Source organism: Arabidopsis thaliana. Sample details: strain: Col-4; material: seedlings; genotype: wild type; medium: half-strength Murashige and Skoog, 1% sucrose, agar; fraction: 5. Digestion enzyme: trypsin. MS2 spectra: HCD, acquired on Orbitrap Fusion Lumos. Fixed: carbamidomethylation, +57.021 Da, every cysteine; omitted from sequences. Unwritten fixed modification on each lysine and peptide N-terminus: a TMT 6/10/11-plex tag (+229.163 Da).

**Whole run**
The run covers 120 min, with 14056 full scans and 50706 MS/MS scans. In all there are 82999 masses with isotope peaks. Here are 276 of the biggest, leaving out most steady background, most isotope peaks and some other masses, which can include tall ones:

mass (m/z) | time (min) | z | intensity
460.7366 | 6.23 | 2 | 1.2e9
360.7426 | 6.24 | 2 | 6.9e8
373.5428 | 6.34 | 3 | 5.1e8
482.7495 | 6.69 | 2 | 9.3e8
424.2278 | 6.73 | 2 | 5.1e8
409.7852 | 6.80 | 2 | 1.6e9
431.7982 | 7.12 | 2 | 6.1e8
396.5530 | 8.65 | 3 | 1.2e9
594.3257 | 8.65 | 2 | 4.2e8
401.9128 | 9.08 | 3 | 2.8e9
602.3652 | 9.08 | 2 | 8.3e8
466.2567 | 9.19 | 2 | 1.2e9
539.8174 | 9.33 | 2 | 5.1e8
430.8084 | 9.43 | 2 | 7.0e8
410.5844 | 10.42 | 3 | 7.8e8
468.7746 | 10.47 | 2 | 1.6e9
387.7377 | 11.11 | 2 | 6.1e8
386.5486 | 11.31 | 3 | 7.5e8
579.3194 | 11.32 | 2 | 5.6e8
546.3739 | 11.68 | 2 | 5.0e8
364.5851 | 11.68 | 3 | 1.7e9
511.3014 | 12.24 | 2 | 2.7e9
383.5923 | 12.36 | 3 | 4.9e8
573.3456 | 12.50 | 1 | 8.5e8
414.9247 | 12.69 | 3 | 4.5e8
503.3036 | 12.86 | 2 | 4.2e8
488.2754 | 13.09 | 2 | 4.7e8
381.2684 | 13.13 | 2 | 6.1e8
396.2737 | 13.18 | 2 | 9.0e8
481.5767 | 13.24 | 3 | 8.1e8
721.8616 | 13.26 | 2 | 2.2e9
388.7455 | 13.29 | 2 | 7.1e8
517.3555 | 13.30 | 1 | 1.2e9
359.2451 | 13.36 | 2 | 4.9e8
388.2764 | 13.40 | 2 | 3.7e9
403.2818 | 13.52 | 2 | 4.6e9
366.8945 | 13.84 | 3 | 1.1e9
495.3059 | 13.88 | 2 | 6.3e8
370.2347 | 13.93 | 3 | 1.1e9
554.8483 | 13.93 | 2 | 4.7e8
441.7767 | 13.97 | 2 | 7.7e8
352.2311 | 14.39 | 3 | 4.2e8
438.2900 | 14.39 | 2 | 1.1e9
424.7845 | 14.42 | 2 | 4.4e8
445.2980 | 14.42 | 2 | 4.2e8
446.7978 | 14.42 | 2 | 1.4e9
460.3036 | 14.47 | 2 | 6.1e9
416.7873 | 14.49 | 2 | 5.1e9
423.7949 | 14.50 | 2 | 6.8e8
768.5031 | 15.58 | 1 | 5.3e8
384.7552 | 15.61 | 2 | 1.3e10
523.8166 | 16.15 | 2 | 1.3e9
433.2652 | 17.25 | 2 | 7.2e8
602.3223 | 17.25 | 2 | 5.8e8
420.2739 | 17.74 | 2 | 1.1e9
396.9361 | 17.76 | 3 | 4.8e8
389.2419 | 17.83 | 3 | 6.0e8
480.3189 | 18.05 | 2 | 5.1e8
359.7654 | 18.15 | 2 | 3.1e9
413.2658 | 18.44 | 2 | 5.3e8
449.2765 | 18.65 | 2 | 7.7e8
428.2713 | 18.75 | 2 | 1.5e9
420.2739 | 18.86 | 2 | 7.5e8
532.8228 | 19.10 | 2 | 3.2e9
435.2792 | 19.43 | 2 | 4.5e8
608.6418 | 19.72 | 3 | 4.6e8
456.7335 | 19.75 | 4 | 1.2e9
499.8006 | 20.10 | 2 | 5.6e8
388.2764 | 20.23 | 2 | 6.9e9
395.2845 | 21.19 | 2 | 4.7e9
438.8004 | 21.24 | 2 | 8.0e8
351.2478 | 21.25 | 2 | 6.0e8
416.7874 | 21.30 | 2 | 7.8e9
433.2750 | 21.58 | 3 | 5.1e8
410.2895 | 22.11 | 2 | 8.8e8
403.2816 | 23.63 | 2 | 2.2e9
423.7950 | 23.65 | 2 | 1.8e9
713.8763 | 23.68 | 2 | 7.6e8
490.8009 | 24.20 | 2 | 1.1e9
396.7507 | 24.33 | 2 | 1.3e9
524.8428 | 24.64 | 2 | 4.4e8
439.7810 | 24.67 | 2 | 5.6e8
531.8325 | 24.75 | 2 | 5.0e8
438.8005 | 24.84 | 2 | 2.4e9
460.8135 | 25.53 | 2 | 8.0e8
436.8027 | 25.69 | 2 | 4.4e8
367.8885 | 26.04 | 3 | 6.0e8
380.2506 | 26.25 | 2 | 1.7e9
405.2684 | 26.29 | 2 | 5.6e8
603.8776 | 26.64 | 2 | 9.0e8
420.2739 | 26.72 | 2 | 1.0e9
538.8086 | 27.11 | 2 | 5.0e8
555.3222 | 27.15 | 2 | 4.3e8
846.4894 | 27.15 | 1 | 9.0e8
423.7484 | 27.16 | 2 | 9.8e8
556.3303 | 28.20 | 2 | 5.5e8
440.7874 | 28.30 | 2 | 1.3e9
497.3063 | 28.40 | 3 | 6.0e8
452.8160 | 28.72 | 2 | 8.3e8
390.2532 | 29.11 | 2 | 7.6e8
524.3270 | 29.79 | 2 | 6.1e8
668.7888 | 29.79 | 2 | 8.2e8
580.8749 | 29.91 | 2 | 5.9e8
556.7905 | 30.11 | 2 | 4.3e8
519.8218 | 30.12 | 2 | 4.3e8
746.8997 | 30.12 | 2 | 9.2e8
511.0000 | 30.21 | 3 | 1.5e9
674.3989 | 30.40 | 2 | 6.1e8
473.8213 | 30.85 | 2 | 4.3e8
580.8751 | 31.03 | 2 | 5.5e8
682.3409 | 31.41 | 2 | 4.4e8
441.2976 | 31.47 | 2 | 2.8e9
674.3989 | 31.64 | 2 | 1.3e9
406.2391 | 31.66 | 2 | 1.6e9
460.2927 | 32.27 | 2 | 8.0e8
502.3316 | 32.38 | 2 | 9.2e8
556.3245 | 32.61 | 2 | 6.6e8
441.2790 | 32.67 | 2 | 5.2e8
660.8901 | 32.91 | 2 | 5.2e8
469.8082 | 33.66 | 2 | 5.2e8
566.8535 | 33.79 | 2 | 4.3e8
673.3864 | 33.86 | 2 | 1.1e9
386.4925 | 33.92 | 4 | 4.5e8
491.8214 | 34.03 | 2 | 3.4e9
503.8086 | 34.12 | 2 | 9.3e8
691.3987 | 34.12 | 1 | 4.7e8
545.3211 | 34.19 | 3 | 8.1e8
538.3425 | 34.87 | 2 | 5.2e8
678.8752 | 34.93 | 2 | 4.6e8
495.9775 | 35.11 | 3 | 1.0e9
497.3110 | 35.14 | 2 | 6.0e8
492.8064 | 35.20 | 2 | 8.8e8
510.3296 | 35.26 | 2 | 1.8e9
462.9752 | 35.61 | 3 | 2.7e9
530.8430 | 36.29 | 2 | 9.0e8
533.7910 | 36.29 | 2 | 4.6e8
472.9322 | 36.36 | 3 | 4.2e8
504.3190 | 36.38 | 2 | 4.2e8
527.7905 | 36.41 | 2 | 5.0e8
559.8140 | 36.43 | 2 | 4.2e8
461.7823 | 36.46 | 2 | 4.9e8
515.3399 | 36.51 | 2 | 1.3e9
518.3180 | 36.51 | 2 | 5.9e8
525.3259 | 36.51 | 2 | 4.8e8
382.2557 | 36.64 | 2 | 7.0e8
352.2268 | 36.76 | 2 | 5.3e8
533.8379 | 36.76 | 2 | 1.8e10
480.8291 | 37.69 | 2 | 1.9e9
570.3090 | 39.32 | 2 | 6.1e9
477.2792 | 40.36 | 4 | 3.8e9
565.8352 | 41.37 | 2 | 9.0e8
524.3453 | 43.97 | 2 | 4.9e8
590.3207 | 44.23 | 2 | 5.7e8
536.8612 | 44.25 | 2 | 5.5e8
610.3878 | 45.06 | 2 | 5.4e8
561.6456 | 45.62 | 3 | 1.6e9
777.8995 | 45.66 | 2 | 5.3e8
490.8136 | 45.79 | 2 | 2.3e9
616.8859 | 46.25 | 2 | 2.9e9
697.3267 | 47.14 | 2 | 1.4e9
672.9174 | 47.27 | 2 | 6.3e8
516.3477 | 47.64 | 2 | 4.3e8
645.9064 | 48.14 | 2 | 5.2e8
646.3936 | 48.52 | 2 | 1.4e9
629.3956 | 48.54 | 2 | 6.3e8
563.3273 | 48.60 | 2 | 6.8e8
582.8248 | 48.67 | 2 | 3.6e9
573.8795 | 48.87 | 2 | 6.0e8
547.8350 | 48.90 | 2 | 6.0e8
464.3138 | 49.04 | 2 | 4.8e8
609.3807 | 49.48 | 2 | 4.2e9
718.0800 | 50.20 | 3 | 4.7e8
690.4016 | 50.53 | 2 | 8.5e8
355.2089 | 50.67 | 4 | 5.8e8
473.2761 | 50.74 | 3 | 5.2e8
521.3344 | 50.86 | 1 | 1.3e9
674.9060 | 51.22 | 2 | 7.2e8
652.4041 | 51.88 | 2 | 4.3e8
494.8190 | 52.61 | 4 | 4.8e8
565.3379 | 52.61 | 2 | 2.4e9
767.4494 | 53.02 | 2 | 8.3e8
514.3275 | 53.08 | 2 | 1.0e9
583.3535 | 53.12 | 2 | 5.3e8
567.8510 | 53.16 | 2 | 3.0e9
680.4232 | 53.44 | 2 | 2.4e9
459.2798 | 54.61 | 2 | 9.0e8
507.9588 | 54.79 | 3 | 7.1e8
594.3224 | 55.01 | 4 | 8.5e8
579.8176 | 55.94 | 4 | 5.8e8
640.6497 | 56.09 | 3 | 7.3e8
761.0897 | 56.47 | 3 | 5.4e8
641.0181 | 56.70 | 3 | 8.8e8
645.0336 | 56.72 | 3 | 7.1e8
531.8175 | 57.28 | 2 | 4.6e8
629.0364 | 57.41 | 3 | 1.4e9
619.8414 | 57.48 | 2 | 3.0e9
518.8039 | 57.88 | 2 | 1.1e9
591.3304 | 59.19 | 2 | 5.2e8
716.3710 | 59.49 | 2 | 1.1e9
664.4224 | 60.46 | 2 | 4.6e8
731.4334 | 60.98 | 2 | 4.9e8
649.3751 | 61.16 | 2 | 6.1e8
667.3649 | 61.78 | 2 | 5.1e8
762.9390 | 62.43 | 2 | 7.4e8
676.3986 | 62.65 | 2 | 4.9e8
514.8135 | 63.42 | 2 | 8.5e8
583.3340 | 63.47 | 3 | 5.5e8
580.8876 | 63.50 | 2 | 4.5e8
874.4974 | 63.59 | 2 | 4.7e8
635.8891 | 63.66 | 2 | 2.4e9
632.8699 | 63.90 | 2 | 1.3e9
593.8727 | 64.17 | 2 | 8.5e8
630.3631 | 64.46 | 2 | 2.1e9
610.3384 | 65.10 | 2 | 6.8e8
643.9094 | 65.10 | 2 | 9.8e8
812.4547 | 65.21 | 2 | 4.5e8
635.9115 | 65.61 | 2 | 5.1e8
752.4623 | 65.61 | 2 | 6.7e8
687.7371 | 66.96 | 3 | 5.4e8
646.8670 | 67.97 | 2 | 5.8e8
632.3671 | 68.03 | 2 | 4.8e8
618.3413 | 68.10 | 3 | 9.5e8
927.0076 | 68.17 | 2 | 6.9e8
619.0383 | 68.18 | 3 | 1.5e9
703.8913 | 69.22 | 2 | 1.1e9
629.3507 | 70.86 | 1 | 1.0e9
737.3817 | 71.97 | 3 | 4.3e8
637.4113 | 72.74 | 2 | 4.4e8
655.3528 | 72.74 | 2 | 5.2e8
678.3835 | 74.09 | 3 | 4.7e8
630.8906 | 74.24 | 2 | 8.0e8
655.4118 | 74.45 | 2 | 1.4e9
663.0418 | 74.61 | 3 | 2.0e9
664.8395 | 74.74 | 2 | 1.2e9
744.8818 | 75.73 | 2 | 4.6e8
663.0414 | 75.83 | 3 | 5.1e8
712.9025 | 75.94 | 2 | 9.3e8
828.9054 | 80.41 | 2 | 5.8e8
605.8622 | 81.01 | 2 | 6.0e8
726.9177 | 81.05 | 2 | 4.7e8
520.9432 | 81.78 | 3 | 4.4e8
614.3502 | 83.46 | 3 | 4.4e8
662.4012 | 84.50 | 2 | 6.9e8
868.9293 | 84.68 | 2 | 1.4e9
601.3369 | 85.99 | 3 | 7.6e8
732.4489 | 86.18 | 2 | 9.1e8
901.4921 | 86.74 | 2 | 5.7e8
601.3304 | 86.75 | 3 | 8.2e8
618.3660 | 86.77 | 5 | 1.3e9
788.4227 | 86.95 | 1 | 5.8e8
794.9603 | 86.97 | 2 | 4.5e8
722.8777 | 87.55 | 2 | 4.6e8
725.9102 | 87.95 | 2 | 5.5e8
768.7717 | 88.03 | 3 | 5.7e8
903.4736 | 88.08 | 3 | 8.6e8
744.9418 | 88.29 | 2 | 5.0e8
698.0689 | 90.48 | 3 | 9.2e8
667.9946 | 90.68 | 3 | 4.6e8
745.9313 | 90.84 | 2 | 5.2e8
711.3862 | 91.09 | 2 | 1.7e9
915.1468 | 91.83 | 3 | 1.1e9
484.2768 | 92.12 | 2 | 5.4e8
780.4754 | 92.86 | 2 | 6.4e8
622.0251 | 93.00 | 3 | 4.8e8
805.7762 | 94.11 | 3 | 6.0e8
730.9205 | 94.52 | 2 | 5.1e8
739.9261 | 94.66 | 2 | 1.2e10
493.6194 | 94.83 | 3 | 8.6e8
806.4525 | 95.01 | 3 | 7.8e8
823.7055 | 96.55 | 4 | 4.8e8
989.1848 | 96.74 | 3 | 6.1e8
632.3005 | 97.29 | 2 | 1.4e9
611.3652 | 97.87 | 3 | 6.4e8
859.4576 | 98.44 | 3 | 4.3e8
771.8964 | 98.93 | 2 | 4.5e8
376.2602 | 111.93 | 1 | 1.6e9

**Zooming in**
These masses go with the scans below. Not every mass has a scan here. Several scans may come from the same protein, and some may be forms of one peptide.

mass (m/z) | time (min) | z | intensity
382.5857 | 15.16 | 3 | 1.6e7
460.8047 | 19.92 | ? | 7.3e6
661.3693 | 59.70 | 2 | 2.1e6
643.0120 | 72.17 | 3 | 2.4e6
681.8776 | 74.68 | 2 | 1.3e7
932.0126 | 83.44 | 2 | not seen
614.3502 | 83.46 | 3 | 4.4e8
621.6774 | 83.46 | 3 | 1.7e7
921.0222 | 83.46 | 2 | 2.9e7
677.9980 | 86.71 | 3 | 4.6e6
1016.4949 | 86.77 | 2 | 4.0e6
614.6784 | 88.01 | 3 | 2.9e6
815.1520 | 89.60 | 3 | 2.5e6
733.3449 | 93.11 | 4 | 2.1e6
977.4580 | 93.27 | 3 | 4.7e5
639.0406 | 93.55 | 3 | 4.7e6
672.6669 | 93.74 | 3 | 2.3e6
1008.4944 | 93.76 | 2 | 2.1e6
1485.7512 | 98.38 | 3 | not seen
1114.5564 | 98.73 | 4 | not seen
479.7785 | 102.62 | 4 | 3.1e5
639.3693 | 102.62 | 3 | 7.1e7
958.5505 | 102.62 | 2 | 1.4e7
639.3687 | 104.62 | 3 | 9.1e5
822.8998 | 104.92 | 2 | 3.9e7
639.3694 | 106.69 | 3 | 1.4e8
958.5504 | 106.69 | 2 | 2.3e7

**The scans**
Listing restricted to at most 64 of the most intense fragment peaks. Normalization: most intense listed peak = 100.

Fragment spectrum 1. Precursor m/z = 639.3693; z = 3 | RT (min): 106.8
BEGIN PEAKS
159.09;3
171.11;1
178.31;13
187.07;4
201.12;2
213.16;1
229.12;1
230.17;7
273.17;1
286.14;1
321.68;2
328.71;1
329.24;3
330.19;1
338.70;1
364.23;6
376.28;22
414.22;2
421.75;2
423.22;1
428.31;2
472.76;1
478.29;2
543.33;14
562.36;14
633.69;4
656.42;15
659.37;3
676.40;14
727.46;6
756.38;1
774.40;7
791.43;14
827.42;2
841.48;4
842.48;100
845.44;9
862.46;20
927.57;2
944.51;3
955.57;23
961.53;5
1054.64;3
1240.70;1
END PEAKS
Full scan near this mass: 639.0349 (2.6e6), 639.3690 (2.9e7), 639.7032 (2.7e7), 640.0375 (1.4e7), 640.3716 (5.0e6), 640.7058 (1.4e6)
Likeliest peptide: VVDLADIVAN[Deamidated]NWK (prob. 0.99)
Ion assignments:
159.09 immonium W
171.11 internal-VA
187.07 internal-AD
201.12 internal-DL-CO
213.16 internal-IV
229.12 internal-DL
230.17 tag ion
273.17 y2-NH3 2+
286.14 internal-VAN[Deamidated]
329.24 b1
330.19 y3-NH3 2+
338.70 y3 2+
376.28 y1
423.22 y5-NH3 2+
428.31 b2
472.76 y6-NH3 2+
543.33 b3
562.36 y2
633.69 prec-NH3 3+
656.42 b4
659.37 y3-NH3
676.40 y3
727.46 b5
774.40 y4-NH3
791.43 y4
842.48 b6
845.44 y5-NH3
862.46 y5
927.57 a7
944.51 y6-NH3
955.57 b7
961.53 y6
1054.64 b8
1240.70 b10

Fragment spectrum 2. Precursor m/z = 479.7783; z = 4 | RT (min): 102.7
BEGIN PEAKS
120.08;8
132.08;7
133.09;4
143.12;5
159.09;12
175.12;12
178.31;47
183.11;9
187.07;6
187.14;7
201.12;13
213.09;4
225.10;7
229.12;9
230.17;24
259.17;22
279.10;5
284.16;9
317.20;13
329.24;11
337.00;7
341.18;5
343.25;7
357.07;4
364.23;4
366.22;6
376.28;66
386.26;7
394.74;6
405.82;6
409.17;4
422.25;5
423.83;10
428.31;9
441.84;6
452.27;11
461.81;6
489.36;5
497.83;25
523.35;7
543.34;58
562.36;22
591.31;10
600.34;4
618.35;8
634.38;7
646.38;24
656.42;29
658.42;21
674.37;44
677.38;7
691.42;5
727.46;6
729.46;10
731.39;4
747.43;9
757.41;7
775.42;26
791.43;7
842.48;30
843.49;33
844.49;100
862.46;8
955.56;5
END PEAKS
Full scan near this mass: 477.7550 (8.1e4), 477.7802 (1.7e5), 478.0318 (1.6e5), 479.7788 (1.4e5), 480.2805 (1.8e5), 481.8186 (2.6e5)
The same neutral mass as scan 1, at another charge, but 4 min earlier. A modification may sit on another residue here, which would move the fragments between the two sites. Recurring here: that scan's b4, b5, b6, b7, y1, y2, y4 and y5.
Likeliest peptide: VVDLADIVANN[Deamidated]WK (prob. 0.90); VVDLADIVAN[Deamidated]NWK (prob. 0.10)
Ion assignments for the first candidate:
159.09 immonium W
230.17 tag ion
329.24 b1
376.28 y1
428.31 b2
543.34 b3
562.36 y2
656.42 b4
677.38 y3
727.46 b5
791.43 y4
842.48 b6
862.46 y5
955.56 b7

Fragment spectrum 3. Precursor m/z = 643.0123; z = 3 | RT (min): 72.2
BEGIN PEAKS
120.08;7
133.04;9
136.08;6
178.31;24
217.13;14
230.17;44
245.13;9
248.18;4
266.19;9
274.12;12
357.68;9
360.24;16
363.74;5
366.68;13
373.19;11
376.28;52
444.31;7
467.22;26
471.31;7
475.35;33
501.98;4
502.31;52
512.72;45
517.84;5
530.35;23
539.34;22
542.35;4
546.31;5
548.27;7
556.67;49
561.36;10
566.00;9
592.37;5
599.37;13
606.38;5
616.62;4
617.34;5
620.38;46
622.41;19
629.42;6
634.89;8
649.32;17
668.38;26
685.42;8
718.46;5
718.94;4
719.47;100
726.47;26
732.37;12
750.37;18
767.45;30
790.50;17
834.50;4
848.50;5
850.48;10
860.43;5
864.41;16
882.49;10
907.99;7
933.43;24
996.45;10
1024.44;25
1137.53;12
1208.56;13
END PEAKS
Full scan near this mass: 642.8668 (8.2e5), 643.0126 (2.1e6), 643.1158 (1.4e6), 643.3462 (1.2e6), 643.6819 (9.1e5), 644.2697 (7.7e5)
Likeliest peptide: ASCTTNCLAPFVK (prob. 0.99)
Ion assignments:
120.08 immonium F
133.04 immonium C(cam)
230.17 tag ion
360.24 y4 2+
376.28 y1
475.35 y2
548.27 b3
622.41 y3
649.32 b4
719.47 y4
750.37 b5
790.50 y5
864.41 b6
996.45 a7
1024.44 b7
1137.53 b8
1208.56 b9

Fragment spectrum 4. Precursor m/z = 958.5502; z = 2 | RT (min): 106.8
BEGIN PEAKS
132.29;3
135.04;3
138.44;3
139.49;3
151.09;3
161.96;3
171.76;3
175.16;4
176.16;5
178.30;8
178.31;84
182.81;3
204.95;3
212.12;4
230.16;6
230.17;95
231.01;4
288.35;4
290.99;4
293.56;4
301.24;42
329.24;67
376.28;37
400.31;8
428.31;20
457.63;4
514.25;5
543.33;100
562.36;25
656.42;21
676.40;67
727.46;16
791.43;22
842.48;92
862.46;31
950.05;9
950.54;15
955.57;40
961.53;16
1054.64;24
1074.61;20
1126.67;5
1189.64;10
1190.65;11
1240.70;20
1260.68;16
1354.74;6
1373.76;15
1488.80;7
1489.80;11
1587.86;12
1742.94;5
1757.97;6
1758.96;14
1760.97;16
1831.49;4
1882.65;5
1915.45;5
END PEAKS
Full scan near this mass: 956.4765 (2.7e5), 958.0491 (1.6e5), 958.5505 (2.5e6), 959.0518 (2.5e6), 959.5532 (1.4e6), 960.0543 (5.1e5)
The same neutral mass as scan 1, at another charge and at about the same time. Recurring here: scan 1's b8, b10, y1, y2, y3, y4, y5 and y6.
Likeliest peptide: VVDLADIVAN[Deamidated]NWK (prob. 0.99)
Ion assignments:
230.17 tag ion
301.24 a1
329.24 b1
376.28 y1
400.31 a2
428.31 b2
543.33 b3
562.36 y2
656.42 b4
676.40 y3
727.46 b5
791.43 y4
842.48 b6
862.46 y5
955.57 b7
961.53 y6
1054.64 b8
1074.61 y7
1189.64 y8
1190.65 y8 isotope
1240.70 b10
1260.68 y9
1354.74 b11
1373.76 y10
1488.80 y11
1489.80 y11 isotope
1587.86 y12

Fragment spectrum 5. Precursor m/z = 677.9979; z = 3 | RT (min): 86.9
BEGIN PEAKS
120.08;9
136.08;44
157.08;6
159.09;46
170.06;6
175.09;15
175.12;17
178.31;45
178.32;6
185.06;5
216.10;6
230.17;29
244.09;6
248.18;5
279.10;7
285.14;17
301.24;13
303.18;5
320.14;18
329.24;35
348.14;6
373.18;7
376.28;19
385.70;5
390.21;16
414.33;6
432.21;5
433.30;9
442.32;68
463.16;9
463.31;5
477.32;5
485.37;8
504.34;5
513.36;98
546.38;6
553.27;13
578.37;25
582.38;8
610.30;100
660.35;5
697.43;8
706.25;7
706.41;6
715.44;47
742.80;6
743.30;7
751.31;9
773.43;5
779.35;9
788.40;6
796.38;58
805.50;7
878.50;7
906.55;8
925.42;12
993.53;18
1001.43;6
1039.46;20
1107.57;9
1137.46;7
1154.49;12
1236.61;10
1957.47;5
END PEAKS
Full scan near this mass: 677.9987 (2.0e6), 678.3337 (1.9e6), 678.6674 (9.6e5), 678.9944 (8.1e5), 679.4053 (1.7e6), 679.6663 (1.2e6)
Likeliest peptide: VIAW[Oxidation]YDNEWGYSQR (prob. 0.90)
Ion assignments:
136.08 immonium Y
159.09 immonium W
175.12 y1
216.10 internal-SQ
230.17 tag ion
244.09 internal-NE
279.10 internal-YD
301.24 a1
303.18 y2
329.24 b1
373.18 y3-NH3
390.21 y3
414.33 a2
442.32 b2
485.37 a3
513.36 b3
553.27 y4
610.30 y5
697.43 b4-H2O
715.44 b4
751.31 y11-H2O 2+
779.35 y6-NH3
796.38 y6
878.50 b5
925.42 y7
993.53 b6
1039.46 y8
1107.57 b7
1137.46 y9-NH3
1154.49 y9
1236.61 b8

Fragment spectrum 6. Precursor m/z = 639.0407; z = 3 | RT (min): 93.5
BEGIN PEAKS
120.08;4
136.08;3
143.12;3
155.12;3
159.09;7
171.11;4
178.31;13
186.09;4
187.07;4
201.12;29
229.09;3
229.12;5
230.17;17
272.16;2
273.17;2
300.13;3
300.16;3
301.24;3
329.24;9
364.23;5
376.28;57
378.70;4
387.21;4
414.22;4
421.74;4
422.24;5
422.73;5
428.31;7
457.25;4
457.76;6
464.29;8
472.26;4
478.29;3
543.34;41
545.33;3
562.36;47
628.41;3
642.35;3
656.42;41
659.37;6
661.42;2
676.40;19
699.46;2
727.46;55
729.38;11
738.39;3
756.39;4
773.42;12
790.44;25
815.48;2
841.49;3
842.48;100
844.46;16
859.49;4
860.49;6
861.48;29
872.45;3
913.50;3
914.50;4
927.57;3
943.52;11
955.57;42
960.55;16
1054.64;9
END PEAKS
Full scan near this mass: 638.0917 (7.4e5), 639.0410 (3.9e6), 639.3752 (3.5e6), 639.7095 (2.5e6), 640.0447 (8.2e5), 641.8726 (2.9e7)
Against scan 2, the neutral mass is about 0.98 Da lighter. Shared peaks include that scan's b2, b3, b4, b5, b6, b7, y1 and y2. Shifted by that mass: scan 2's y3 to 676.40, y4 to 790.44, y5 to 861.48.
Likeliest peptide: VVDLADIVANNWK (prob. 0.99)
Ion assignments:
143.12 internal-VA-CO
159.09 immonium W
171.11 internal-VA
186.09 internal-AN
187.07 internal-AD
201.12 internal-DL-CO
229.09 internal-NN
229.12 internal-DL
230.17 tag ion
273.17 y2-NH3 2+
300.13 internal-ANN
300.16 internal-DLA
301.24 a1
329.24 b1
376.28 y1
387.21 y4-NH3 2+
422.73 y5-NH3 2+
428.31 b2
472.26 y6-NH3 2+
543.34 b3
545.33 y2-NH3
562.36 y2
656.42 b4
659.37 y3-NH3
676.40 y3
699.46 a5
727.46 b5
773.42 y4-NH3
790.44 y4
842.48 b6
844.46 y5-NH3
861.48 y5
927.57 a7
943.52 y6-NH3
955.57 b7
960.55 y6
1054.64 b8

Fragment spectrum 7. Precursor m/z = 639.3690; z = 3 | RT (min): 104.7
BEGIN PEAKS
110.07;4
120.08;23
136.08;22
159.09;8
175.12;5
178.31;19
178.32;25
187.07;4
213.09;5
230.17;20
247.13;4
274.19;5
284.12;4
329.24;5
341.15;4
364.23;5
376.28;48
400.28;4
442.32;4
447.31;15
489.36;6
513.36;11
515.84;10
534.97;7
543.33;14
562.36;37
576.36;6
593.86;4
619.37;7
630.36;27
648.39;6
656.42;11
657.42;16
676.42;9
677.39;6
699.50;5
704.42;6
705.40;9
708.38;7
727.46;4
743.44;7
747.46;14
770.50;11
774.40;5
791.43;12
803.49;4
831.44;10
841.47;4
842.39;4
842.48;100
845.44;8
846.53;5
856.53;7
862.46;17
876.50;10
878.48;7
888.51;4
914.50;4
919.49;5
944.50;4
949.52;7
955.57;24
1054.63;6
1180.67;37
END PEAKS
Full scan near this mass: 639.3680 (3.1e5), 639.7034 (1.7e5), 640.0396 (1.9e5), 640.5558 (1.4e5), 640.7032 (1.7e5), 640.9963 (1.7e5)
Same neutral mass as scan 4, at another charge, but 2 min earlier. A modification may sit on another residue here, which would move the fragments between the two sites. The peaks in common include scan 4's b5, b6, b7, b8, y1, y2, y4 and y5.
Likeliest peptide: VVDLADIVANN[Deamidated]WK (prob. 0.99)
Ion assignments:
159.09 immonium W
187.07 internal-AD
230.17 tag ion
329.24 b1
376.28 y1
543.33 b3
562.36 y2
656.42 b4
677.39 y3
727.46 b5
774.40 y4-NH3
791.43 y4
842.48 b6
845.44 y5-NH3
862.46 y5
944.50 y6-NH3
955.57 b7
1054.63 b8

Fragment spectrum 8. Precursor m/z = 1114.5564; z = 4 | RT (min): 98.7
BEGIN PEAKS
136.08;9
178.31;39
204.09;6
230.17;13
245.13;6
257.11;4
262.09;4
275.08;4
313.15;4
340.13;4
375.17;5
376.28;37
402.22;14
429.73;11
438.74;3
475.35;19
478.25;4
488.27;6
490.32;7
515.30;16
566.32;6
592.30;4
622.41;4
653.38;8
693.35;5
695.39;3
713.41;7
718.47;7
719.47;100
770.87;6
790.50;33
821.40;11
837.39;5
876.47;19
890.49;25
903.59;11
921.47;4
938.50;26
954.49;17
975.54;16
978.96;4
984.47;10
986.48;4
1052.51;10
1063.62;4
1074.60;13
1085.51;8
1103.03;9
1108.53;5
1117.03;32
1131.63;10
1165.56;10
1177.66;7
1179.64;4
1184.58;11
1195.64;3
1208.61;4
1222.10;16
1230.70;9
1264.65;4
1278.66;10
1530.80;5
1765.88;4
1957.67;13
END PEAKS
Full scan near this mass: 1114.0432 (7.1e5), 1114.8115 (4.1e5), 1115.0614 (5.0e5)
Likeliest peptide: GDIPTYVVGVNADAYSHDEPIISN[Deamidated]ASCTTNCLAPFVK (prob. 0.45); GDIPTYVVGVNADAYSHDEPIISNASCTTNCLAPFVK with an M+1 precursor (prob. 0.40); GDIPTYVVGVNADAYSHDEPIISNASCTTN[Deamidated]CLAPFVK (prob. 0.05)
Ion assignments for the first candidate:
136.08 immonium Y
230.17 tag ion
245.13 internal-PF
262.09 internal-CT
275.08 internal-NC
340.13 internal-SHD
376.28 y1
402.22 b2
475.35 y2
515.30 b3
622.41 y3
695.39 b5-H2O
713.41 b5
719.47 y4
790.50 y5
876.47 b6
903.59 y6
975.54 b7
986.48 b17-NH3 2+
1052.51 b18 2+
1063.62 y7
1074.60 b8
1108.53 b19-NH3 2+
1117.03 b19 2+
1131.63 b9
1165.56 b20 2+
1177.66 y8
1222.10 b21 2+
1230.70 b10
1278.66 b22 2+
1530.80 b13

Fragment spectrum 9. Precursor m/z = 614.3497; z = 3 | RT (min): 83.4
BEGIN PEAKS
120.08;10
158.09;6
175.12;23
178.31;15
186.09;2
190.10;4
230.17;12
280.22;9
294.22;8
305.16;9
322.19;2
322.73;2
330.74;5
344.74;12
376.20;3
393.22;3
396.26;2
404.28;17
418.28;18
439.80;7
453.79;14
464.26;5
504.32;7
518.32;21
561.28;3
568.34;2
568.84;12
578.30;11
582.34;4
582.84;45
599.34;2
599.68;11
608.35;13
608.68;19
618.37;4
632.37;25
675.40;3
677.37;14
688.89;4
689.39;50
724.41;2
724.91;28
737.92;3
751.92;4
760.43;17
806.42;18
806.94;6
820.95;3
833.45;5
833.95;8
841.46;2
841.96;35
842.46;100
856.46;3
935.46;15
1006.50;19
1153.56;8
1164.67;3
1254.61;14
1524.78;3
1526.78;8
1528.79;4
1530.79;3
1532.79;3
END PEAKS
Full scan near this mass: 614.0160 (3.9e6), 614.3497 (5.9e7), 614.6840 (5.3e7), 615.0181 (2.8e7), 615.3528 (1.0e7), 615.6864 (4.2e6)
Likeliest peptide: KTFAEEVNAAFR (prob. 0.99)
Ion assignments:
120.08 immonium F
158.09 y1-NH3
175.12 y1
186.09 internal-NA
230.17 tag ion
294.22 b1 2+
305.16 y2-NH3
322.19 y2
344.74 b2 2+
376.20 y3-NH3
393.22 y3
418.28 b3 2+
453.79 b4 2+
464.26 y4
518.32 b5 2+
561.28 y5-NH3
578.30 y5
582.84 b6 2+
608.35 prec-H2O 3+
608.68 prec-NH3 3+
632.37 b7 2+
677.37 y6
689.39 b8 2+
724.91 b9 2+
751.92 b10-NH3 2+
760.43 b10 2+
935.46 y8
1006.50 y9
1153.56 y10
1164.67 b6
1254.61 y11

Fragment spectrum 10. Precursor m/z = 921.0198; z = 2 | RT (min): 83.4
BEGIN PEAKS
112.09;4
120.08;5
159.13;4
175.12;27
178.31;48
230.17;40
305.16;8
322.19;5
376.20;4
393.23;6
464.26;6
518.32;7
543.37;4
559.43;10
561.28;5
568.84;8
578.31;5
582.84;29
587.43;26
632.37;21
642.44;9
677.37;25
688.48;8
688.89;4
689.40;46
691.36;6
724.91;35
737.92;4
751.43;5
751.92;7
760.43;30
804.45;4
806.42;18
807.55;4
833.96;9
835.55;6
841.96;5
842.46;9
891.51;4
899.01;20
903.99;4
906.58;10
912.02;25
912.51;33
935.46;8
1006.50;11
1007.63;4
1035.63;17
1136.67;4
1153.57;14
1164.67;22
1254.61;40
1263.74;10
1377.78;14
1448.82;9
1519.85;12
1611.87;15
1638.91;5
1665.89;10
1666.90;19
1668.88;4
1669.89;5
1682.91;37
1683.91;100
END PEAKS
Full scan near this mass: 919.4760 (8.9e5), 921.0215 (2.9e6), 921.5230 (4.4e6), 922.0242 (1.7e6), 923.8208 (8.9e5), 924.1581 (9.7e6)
The same neutral mass as scan 9, in a different charge state and at about the same time. The peaks in common include scan 9's y3, y4, y5, y6, y8, y9, y10 and y11.
Likeliest peptide: KTFAEEVNAAFR (prob. 0.99)
Ion assignments:
112.09 immonium R-NH3
120.08 immonium F
175.12 y1
230.17 tag ion
305.16 y2-NH3
322.19 y2
376.20 y3-NH3
393.23 y3
464.26 y4
559.43 a1
561.28 y5-NH3
578.31 y5
582.84 b6 2+
587.43 b1
632.37 b7 2+
677.37 y6
688.48 b2
689.40 b8 2+
724.91 b9 2+
751.43 b10-H2O 2+
751.92 b10-NH3 2+
760.43 b10 2+
806.42 y7
807.55 a3
835.55 b3
906.58 b4
912.02 prec-H2O 2+
912.51 prec-NH3 2+
935.46 y8
1006.50 y9
1007.63 a5
1035.63 b5
1136.67 a6
1153.57 y10
1164.67 b6
1254.61 y11
1263.74 b7
1377.78 b8
1448.82 b9
1519.85 b10

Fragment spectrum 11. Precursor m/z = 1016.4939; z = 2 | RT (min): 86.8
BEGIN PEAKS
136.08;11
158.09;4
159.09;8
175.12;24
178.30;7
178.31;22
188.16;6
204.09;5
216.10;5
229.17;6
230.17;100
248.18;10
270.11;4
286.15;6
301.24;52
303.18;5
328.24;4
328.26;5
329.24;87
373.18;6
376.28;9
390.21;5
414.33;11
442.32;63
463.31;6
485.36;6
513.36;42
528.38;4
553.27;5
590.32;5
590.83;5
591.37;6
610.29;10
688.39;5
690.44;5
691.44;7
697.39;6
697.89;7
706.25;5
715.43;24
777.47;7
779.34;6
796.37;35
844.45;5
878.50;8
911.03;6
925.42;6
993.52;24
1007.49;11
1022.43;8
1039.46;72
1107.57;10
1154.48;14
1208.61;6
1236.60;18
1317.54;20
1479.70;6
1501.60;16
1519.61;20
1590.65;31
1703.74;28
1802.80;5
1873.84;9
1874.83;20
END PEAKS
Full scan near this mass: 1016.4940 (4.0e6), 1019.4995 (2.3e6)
Same neutral mass as scan 5, in a different charge state and at about the same time. Recurring here: that scan's y2, y3, y4, y5, y6, y7, y8 and y9.
Likeliest peptide: VIAW[Oxidation]YDNEWGYSQR (prob. 0.90)
Ion assignments:
136.08 immonium Y
158.09 y1-NH3
159.09 immonium W
175.12 y1
216.10 internal-SQ
230.17 tag ion
286.15 y2-NH3
301.24 a1
303.18 y2
329.24 b1
373.18 y3-NH3
390.21 y3
414.33 a2
442.32 b2
485.36 a3
513.36 b3
553.27 y4
610.29 y5
715.43 b4
779.34 y6-NH3
796.37 y6
878.50 b5
925.42 y7
993.52 b6
1007.49 prec-H2O 2+
1022.43 y8-NH3
1039.46 y8
1107.57 b7
1154.48 y9
1208.61 a8
1236.60 b8
1317.54 y10
1479.70 b10
1501.60 y11-H2O
1519.61 y11
1590.65 y12
1703.74 y13

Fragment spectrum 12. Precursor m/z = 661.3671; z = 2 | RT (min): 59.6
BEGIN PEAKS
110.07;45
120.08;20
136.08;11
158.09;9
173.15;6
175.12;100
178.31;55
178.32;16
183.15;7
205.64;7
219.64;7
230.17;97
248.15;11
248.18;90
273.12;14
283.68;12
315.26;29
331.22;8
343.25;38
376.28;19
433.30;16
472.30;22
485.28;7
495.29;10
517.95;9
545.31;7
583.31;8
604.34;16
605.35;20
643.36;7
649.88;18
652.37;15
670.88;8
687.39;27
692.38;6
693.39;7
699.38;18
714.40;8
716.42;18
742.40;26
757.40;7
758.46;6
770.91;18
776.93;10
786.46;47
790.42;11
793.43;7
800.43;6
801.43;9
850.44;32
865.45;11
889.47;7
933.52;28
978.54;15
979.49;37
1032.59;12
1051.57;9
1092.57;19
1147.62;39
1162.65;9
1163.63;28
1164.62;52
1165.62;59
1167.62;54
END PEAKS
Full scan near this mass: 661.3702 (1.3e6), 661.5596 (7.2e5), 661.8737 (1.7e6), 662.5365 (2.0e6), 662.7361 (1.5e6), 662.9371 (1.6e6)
Likeliest peptide: IEGTGVFVDR (prob. 0.90)
Ion assignments:
120.08 immonium F
158.09 y1-NH3
175.12 y1
230.17 tag ion
273.12 y2-NH3
315.26 a1
343.25 b1
472.30 b2
652.37 prec-H2O 2+
687.39 b5
692.38 y6
758.46 a6
786.46 b6
793.43 y7
850.44 y8
933.52 b7
979.49 y9
1032.59 b8
1147.62 b9

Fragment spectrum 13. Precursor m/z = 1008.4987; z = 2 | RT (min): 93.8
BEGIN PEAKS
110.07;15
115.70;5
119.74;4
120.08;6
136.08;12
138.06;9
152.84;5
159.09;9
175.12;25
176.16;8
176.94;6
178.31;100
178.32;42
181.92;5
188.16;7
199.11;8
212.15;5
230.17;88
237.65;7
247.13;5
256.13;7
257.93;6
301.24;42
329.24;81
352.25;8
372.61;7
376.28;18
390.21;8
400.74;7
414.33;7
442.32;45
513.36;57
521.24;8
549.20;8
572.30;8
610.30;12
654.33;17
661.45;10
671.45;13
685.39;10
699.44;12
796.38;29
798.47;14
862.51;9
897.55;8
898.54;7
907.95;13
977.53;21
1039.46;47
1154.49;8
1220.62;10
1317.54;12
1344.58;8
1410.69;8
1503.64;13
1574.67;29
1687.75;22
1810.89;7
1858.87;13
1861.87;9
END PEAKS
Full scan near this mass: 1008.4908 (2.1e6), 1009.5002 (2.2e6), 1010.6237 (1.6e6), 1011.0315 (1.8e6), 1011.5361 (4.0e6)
Against scan 5, this peptide measures about 15.99 Da lighter. The peaks in common include that scan's b2, b3, y1, y3, y5, y6, y8 and y9. Shifted by that mass: that scan's b4 to 699.44, b5 to 862.51, b6 to 977.53, b8 to 1220.62.
Likeliest peptide: VIAWYDNEWGYSQR (prob. 0.99)
Ion assignments:
136.08 immonium Y
159.09 immonium W
175.12 y1
230.17 tag ion
301.24 a1
329.24 b1
390.21 y3
414.33 a2
442.32 b2
513.36 b3
610.30 y5
671.45 a4
699.44 b4
796.38 y6
862.51 b5
977.53 b6
1039.46 y8
1154.49 y9
1220.62 b8
1317.54 y10
1503.64 y11
1574.67 y12
1687.75 y13

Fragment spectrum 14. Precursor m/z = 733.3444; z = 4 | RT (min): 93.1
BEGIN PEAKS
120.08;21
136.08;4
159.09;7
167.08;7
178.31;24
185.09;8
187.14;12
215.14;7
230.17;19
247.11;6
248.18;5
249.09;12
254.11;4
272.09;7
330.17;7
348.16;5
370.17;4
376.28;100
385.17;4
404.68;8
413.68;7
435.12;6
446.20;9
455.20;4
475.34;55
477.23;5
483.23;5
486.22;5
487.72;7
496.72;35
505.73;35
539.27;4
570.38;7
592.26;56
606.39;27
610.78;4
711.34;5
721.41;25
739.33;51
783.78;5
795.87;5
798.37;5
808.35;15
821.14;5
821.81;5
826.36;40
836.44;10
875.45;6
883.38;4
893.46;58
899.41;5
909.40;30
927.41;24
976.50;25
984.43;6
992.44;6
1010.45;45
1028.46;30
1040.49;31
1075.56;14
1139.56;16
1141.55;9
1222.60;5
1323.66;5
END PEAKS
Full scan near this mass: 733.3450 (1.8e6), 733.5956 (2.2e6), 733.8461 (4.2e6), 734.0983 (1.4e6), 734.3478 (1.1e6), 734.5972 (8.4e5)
Likeliest peptide: CSDFSTTIDSSLTM[Oxidation]VM[Oxidation]GDDMVK (prob. 0.99)
Ion assignments:
120.08 immonium F
187.14 internal-TI-CO
215.14 internal-TI
230.17 tag ion
247.11 internal-M[Oxidation]V
249.09 internal-TM[Oxidation]
330.17 internal-TID
348.16 internal-TM[Oxidation]V
376.28 y1
435.12 internal-M[Oxidation]GDD
475.34 y2
477.23 b2
592.26 b3
606.39 y3
711.34 a4
721.41 y4
739.33 b4
798.37 a5
808.35 b5-H2O
826.36 b5
836.44 y5
875.45 y6-H2O
893.46 y6
899.41 a6
909.40 b6-H2O
927.41 b6
976.50 y7-CH4SO
1010.45 b7-H2O
1028.46 b7
1040.49 y7
1075.56 y8-CH4SO
1139.56 y8
1141.55 b8
1222.60 y9-CH4SO
1323.66 y10-CH4SO

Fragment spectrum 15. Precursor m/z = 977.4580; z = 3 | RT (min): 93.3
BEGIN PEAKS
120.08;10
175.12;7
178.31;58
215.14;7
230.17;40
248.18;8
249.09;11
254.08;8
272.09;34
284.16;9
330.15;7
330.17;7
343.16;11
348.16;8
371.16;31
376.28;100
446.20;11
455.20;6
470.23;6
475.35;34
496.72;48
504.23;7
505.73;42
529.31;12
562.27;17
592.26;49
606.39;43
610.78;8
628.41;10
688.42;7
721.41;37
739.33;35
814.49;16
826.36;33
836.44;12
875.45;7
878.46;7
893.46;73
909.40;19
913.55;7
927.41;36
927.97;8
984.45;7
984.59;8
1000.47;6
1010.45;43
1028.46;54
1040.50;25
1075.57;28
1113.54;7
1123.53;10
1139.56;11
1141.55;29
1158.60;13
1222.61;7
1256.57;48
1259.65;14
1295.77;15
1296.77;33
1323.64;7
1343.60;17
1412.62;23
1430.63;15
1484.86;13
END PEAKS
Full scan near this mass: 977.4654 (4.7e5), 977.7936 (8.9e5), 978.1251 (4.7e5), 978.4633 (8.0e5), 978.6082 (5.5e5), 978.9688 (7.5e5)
Same neutral mass as scan 14, at another charge and at about the same time. Shared peaks include that scan's y1, y2, y3, y4, y5, y6, y7 and y8.
Likeliest peptide: CSDFSTTIDSSLTM[Oxidation]VM[Oxidation]GDDMVK (prob. 0.99)
Ion assignments:
120.08 immonium F
215.14 internal-TI
230.17 tag ion
249.09 internal-TM[Oxidation]
330.15 internal-TM[Oxidation]V-H2O
330.17 internal-TID
348.16 internal-TM[Oxidation]V
376.28 y1
475.35 y2
592.26 b3
606.39 y3
721.41 y4
739.33 b4
826.36 b5
836.44 y5
875.45 y6-H2O
893.46 y6
909.40 b6-H2O
927.41 b6
1010.45 b7-H2O
1028.46 b7
1040.50 y7
1075.57 y8-CH4SO
1113.54 a8
1123.53 b8-H2O
1139.56 y8
1141.55 b8
1222.61 y9-CH4SO
1256.57 b9
1323.64 y10-CH4SO
1343.60 b10
1412.62 b11-H2O
1430.63 b11

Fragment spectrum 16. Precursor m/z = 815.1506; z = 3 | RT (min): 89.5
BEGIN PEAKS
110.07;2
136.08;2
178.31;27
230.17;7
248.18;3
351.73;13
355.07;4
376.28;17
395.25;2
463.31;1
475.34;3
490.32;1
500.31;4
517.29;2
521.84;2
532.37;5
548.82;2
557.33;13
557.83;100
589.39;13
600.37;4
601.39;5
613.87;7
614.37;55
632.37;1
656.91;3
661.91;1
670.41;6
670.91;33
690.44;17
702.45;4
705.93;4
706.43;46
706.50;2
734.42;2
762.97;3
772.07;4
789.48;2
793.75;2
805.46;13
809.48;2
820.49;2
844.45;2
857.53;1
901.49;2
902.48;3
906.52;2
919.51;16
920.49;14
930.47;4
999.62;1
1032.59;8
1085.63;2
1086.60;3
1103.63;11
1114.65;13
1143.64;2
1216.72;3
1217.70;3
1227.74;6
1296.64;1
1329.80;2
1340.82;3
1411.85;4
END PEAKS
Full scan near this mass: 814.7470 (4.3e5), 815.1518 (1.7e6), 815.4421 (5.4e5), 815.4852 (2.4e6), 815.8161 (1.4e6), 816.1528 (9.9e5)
Likeliest peptide: KDSPLDIIAINDTGGVK (prob. 0.99)
Ion assignments:
230.17 tag ion
351.73 b2 2+
376.28 y1
395.25 b3 2+
475.34 y2
500.31 b5 2+
532.37 y3
548.82 b6-H2O 2+
557.83 b6 2+
589.39 y4
614.37 b7 2+
661.91 b8-H2O 2+
670.91 b8 2+
690.44 y5
702.45 b2
706.43 b9 2+
762.97 b10 2+
789.48 b3
805.46 y6
809.48 prec-NH3 3+
901.49 y7-H2O
902.48 y7-NH3
919.51 y7
920.49 y16-NH3 2+
999.62 b5
1032.59 y8
1086.60 y9-NH3
1103.63 y9
1114.65 b6
1216.72 y10
1227.74 b7
1329.80 y11
1340.82 b8
1411.85 b9

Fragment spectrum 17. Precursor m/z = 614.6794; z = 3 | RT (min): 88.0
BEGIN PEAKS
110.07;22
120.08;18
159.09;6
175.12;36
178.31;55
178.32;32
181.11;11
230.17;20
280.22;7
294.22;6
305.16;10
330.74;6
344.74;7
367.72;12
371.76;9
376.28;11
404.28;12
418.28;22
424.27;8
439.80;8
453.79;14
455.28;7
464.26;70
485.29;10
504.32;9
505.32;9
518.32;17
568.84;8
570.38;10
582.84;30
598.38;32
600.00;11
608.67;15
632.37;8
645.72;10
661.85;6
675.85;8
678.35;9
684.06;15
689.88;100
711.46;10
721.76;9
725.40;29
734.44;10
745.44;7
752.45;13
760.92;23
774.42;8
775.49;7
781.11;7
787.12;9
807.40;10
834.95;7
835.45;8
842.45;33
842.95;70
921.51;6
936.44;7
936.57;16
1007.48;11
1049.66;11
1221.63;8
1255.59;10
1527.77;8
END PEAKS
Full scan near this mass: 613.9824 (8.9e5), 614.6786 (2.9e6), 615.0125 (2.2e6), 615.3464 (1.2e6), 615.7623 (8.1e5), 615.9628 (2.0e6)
Against scan 9, this peptide measures about 0.99 Da heavier. Shared peaks include scan 9's b2 2+, b3 2+, b4 2+, b5 2+, b6 2+, b7 2+, y1 and y4. Moved by the same mass, divided by the ion's charge: that scan's b8 2+ to 689.88, b9 2+ to 725.40, b10 2+ to 760.92, y6 to 678.35, y8 to 936.44.
Likeliest peptide: KTFAEEVN[Deamidated]AAFR (prob. 0.99)
Ion assignments:
120.08 immonium F
175.12 y1
230.17 tag ion
294.22 b1 2+
305.16 y2-NH3
344.74 b2 2+
418.28 b3 2+
453.79 b4 2+
464.26 y4
518.32 b5 2+
582.84 b6 2+
608.67 prec-H2O 3+
632.37 b7 2+
678.35 y6
689.88 b8 2+
725.40 b9 2+
760.92 b10 2+
807.40 y7
936.44 y8
1007.48 y9
1255.59 y11

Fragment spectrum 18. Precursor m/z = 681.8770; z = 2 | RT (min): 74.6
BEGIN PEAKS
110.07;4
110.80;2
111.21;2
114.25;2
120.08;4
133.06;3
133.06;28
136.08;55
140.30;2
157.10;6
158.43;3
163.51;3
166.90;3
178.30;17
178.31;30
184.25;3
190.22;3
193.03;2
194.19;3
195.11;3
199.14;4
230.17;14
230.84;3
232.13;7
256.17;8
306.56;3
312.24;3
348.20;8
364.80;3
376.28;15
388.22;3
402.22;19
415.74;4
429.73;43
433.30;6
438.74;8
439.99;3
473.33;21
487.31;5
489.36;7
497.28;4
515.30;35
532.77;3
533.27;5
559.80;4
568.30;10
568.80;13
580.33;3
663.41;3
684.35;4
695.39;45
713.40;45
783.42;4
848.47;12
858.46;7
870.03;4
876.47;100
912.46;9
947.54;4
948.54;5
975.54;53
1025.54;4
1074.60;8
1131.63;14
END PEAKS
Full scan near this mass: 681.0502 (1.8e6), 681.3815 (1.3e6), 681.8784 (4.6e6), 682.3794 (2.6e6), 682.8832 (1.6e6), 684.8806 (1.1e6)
Likeliest peptide: GDIPTYVVGVN (prob. 0.99)
Ion assignments:
133.06 y1
136.08 immonium Y
157.10 internal-VG
199.14 internal-VV
230.17 tag ion
232.13 y2
256.17 internal-VVG
388.22 y4
402.22 b2
487.31 a3
515.30 b3
695.39 b5-H2O
713.40 b5
848.47 a6
858.46 b6-H2O
876.47 b6
947.54 a7
948.54 a7 isotope
975.54 b7
1074.60 b8
1131.63 b9

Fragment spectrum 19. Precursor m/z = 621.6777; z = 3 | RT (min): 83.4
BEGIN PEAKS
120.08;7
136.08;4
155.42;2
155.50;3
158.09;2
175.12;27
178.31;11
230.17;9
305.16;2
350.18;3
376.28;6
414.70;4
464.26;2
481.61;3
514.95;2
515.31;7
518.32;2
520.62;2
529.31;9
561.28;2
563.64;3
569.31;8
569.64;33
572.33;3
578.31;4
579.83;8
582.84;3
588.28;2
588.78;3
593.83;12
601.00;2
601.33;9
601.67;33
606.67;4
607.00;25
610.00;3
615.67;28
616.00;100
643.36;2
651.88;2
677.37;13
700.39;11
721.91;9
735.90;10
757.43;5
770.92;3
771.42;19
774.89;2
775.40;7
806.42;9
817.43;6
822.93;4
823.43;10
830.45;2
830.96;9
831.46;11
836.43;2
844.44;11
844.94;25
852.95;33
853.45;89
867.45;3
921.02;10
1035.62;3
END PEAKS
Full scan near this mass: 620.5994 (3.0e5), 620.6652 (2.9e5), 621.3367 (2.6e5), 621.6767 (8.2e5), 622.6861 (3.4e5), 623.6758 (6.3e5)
Against scan 9, this peptide measures about 21.98 Da heavier. Shared peaks include scan 9's b5 2+, y1, y4, y5 and y6. Shifted by that mass, divided by the ion's charge: that scan's b6 2+ to 593.83, b7 2+ to 643.36, b8 2+ to 700.39, b9 2+ to 735.90, b10 2+ to 771.42.
Likeliest peptide: KTFAEEVNAAFR and a sodium ion in place of a proton (+21.982 Da), position not fixed by the fragments (prob. 0.90)
Ion assignments:
120.08 immonium F
158.09 y1-NH3
175.12 y1
230.17 tag ion
305.16 y2-NH3
414.70 y7 2+
464.26 y4
518.32 b5 2+
561.28 y5-NH3
578.31 y5
588.28 y10 2+
588.78 y10 2+ isotope
593.83 b6 2+
615.67 prec-H2O 3+
616.00 prec-NH3 3+
643.36 b7 2+
677.37 y6
700.39 b8 2+
735.90 b9 2+
771.42 b10 2+
1035.62 b5

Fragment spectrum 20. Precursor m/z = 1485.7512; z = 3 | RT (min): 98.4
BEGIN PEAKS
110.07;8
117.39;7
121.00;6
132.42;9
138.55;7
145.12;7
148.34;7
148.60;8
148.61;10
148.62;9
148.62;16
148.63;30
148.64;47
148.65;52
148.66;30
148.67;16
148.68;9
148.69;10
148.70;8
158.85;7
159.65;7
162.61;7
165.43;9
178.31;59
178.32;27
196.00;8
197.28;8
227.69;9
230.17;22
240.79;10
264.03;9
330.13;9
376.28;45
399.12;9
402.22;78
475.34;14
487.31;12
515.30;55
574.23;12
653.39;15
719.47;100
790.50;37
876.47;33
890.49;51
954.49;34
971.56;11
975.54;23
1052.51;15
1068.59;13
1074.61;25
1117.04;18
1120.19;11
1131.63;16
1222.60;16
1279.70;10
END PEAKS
Likeliest peptide: GDIPTYVVGVNADAYSHDEPIISNASCTTNCLAPFVK with an M+1 precursor (prob. 0.75); GDIPTYVVGVNADAYSHDEPIISNASCTTN[Deamidated]CLAPFVK (prob. 0.15)
Ion assignments for the first candidate:
110.07 immonium H
230.17 tag ion
376.28 y1
402.22 b2
475.34 y2
487.31 a3
515.30 b3
719.47 y4
790.50 y5
876.47 b6
975.54 b7
1052.51 b18 2+
1074.61 b8
1117.04 b19 2+
1131.63 b9

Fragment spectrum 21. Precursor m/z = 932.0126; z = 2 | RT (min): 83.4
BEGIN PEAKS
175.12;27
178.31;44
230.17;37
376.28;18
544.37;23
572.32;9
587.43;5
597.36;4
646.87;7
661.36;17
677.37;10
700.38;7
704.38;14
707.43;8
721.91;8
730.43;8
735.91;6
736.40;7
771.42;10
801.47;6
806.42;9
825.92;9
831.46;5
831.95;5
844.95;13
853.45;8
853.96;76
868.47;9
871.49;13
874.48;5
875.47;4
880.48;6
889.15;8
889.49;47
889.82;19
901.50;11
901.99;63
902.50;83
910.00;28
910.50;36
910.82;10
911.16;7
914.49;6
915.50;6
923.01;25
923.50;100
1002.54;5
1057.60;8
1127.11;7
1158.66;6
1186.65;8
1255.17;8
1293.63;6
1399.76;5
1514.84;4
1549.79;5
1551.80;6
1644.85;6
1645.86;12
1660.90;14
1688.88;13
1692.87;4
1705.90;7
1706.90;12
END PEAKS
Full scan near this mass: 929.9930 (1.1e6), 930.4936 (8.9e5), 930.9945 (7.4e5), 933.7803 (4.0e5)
Same neutral mass as scan 19, in a different charge state and at about the same time. A modification may sit on another residue here, which would move the fragments between the two sites. Recurring here: scan 19's b8 2+, b9 2+, b10 2+, y1 and y6.
Likeliest peptide: KTFAEEVNAAFR with a sodium ion in place of a proton (+21.982 Da); the site is not settled (prob. 0.75)
Ion assignments:
175.12 y1
230.17 tag ion
587.43 b1
677.37 y6
700.38 b8 2+
735.91 b9 2+
736.40 b9 2+ isotope
771.42 b10 2+
806.42 y7
844.95 b11 2+
923.01 prec-H2O 2+
923.50 prec-NH3 2+
1057.60 b5
1158.66 a6
1186.65 b6
1399.76 b8

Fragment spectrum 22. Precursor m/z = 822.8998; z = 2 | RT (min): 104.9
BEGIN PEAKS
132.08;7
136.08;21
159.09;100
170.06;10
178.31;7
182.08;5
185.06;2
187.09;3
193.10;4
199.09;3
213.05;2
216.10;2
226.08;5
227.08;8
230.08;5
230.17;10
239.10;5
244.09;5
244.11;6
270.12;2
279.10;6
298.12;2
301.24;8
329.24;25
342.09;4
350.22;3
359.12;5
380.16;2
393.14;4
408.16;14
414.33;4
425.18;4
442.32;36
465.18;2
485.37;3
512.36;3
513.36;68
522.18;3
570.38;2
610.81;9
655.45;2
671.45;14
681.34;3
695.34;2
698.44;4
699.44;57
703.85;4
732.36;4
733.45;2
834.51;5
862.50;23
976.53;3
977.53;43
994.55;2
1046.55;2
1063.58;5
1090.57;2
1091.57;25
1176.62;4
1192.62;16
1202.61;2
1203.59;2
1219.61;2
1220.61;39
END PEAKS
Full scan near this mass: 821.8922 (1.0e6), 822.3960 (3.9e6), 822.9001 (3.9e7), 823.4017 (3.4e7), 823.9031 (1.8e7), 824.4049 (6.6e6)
Relative to scan 13, the neutral mass is about 371.20 Da lighter. The peaks in common include that scan's b1, b2, b3, b4, b5, b6 and b8. Moved by the same mass: that scan's y5 to 239.10 (y2 here), y6 to 425.18 (y3 here).
Likeliest peptide: VIAWYDNEWGY (prob. 0.99)
Ion assignments:
136.08 immonium Y
159.09 immonium W
182.08 y1
216.10 internal-NE-CO
226.08 internal-NE-H2O
230.08 internal-DN
230.17 tag ion
239.10 y2
244.09 internal-NE
244.11 internal-WG
279.10 internal-YD
301.24 a1
329.24 b1
359.12 internal-DNE
393.14 internal-YDN
414.33 a2
425.18 y3
442.32 b2
465.18 internal-WYD
485.37 a3
513.36 b3
522.18 internal-YDNE
671.45 a4
699.44 b4
834.51 a5
862.50 b5
977.53 b6
1063.58 a7
1091.57 b7
1192.62 a8
1202.61 b8-H2O
1203.59 b8-NH3
1220.61 b8

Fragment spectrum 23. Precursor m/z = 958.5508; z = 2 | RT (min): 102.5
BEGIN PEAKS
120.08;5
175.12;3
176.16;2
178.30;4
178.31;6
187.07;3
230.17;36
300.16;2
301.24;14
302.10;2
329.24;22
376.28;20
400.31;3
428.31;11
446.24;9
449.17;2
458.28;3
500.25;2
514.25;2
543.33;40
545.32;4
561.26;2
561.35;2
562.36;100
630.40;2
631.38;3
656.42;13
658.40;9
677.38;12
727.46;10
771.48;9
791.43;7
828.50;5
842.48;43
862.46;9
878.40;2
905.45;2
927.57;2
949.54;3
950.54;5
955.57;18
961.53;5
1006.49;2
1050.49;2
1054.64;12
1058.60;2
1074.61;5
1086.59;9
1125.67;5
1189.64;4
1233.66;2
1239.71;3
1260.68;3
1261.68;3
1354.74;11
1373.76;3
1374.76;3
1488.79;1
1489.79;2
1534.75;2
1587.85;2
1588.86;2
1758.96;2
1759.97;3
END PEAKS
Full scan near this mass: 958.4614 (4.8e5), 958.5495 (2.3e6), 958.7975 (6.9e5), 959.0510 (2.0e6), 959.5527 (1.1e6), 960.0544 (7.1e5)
Same neutral mass as scan 1, in a different charge state, but 4 min earlier. A modification may sit on another residue here, which would move the fragments between the two sites. Recurring here: that scan's b6, b7, b8, y1, y2, y4, y5 and y6.
Likeliest peptide: VVDLADIVANN[Deamidated]WK (prob. 0.99)
Ion assignments:
187.07 internal-AD
230.17 tag ion
300.16 internal-DLA
301.24 a1
329.24 b1
376.28 y1
400.31 a2
428.31 b2
543.33 b3
562.36 y2
656.42 b4
677.38 y3
727.46 b5
791.43 y4
842.48 b6
862.46 y5
927.57 a7
949.54 prec-H2O 2+
955.57 b7
961.53 y6
1054.64 b8
1074.61 y7
1125.67 b9
1189.64 y8
1239.71 b10
1260.68 y9
1261.68 y9 isotope
1354.74 b11
1373.76 y10
1374.76 y10 isotope
1488.79 y11
1489.79 y11 isotope
1587.85 y12
1588.86 y12 isotope

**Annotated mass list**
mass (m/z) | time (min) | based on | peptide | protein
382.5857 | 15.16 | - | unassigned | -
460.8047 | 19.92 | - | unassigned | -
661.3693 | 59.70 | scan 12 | IEGTGVFVDR | GAPA1 (or a close relative)
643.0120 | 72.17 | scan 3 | ASCTTNCLAPFVK | GAPA1 (or a close relative)
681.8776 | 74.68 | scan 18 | GDIPTYVVGVN | GAPA1 (or a close relative)
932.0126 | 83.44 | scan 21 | KTFAEEVNAAFR and a sodium ion in place of a proton (+21.982 Da), position not fixed by the fragments (uncertain) | GAPA1 (or a close relative), if the peptide is right
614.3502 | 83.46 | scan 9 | KTFAEEVNAAFR | GAPA1 (or a close relative)
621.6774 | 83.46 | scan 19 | KTFAEEVNAAFR, carrying a sodium ion in place of a proton (+21.982 Da) at an undetermined site | GAPA1 (or a close relative)
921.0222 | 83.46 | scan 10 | KTFAEEVNAAFR | GAPA1 (or a close relative)
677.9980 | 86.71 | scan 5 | VIAW[Oxidation]YDNEWGYSQR | GAPA1 (or a close relative)
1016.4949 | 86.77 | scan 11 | VIAW[Oxidation]YDNEWGYSQR | GAPA1 (or a close relative)
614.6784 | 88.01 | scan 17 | KTFAEEVN[Deamidated]AAFR | GAPA1 (or a close relative)
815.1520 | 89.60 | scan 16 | KDSPLDIIAINDTGGVK | GAPA1
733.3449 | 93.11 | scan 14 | CSDFSTTIDSSLTM[Oxidation]VM[Oxidation]GDDMVK | GAPA1
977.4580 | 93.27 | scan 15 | CSDFSTTIDSSLTM[Oxidation]VM[Oxidation]GDDMVK | GAPA1
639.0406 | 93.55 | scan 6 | VVDLADIVANNWK | GAPA1 (or a close relative)
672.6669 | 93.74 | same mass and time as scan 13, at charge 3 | VIAWYDNEWGYSQR | GAPA1 (or a close relative)
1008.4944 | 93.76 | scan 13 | VIAWYDNEWGYSQR | GAPA1 (or a close relative)
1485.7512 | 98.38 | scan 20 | GDIPTYVVGVNADAYSHDEPIISNASCTTNCLAPFVK with an M+1 precursor (uncertain) | GAPA1
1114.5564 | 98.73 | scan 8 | GDIPTYVVGVNADAYSHDEPIISN[Deamidated]ASCTTNCLAPFVK (uncertain) | GAPA1
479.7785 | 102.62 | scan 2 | VVDLADIVANN[Deamidated]WK (site uncertain) | GAPA1 (or a close relative)
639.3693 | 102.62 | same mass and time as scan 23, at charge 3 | VVDLADIVANN[Deamidated]WK | GAPA1 (or a close relative)
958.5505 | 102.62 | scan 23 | VVDLADIVANN[Deamidated]WK | GAPA1 (or a close relative)
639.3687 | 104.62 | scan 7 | VVDLADIVANN[Deamidated]WK | GAPA1 (or a close relative)
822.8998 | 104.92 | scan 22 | VIAWYDNEWGY | GAPA1 (or a close relative)
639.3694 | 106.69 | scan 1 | VVDLADIVAN[Deamidated]NWK | GAPA1 (or a close relative)
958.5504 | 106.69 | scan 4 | VVDLADIVAN[Deamidated]NWK | GAPA1 (or a close relative)

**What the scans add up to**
- Scans 1, 2, 3, 4, 5, 6, 7, 8, 9, 10, 11, 12, 13, 14, 15, 16, 17, 18, 19, 20, 22 and 23: 10 peptides of Glyceraldehyde-3-phosphate dehydrogenase GAPA1, chloroplastic (GAPA1, P25856). These scans cover residues 84-100, 156-165, 187-223, 312-323 and 348-396 of its 396 residues. 7 of the peptides could also come from a close relative. Scan 21 may belong here too.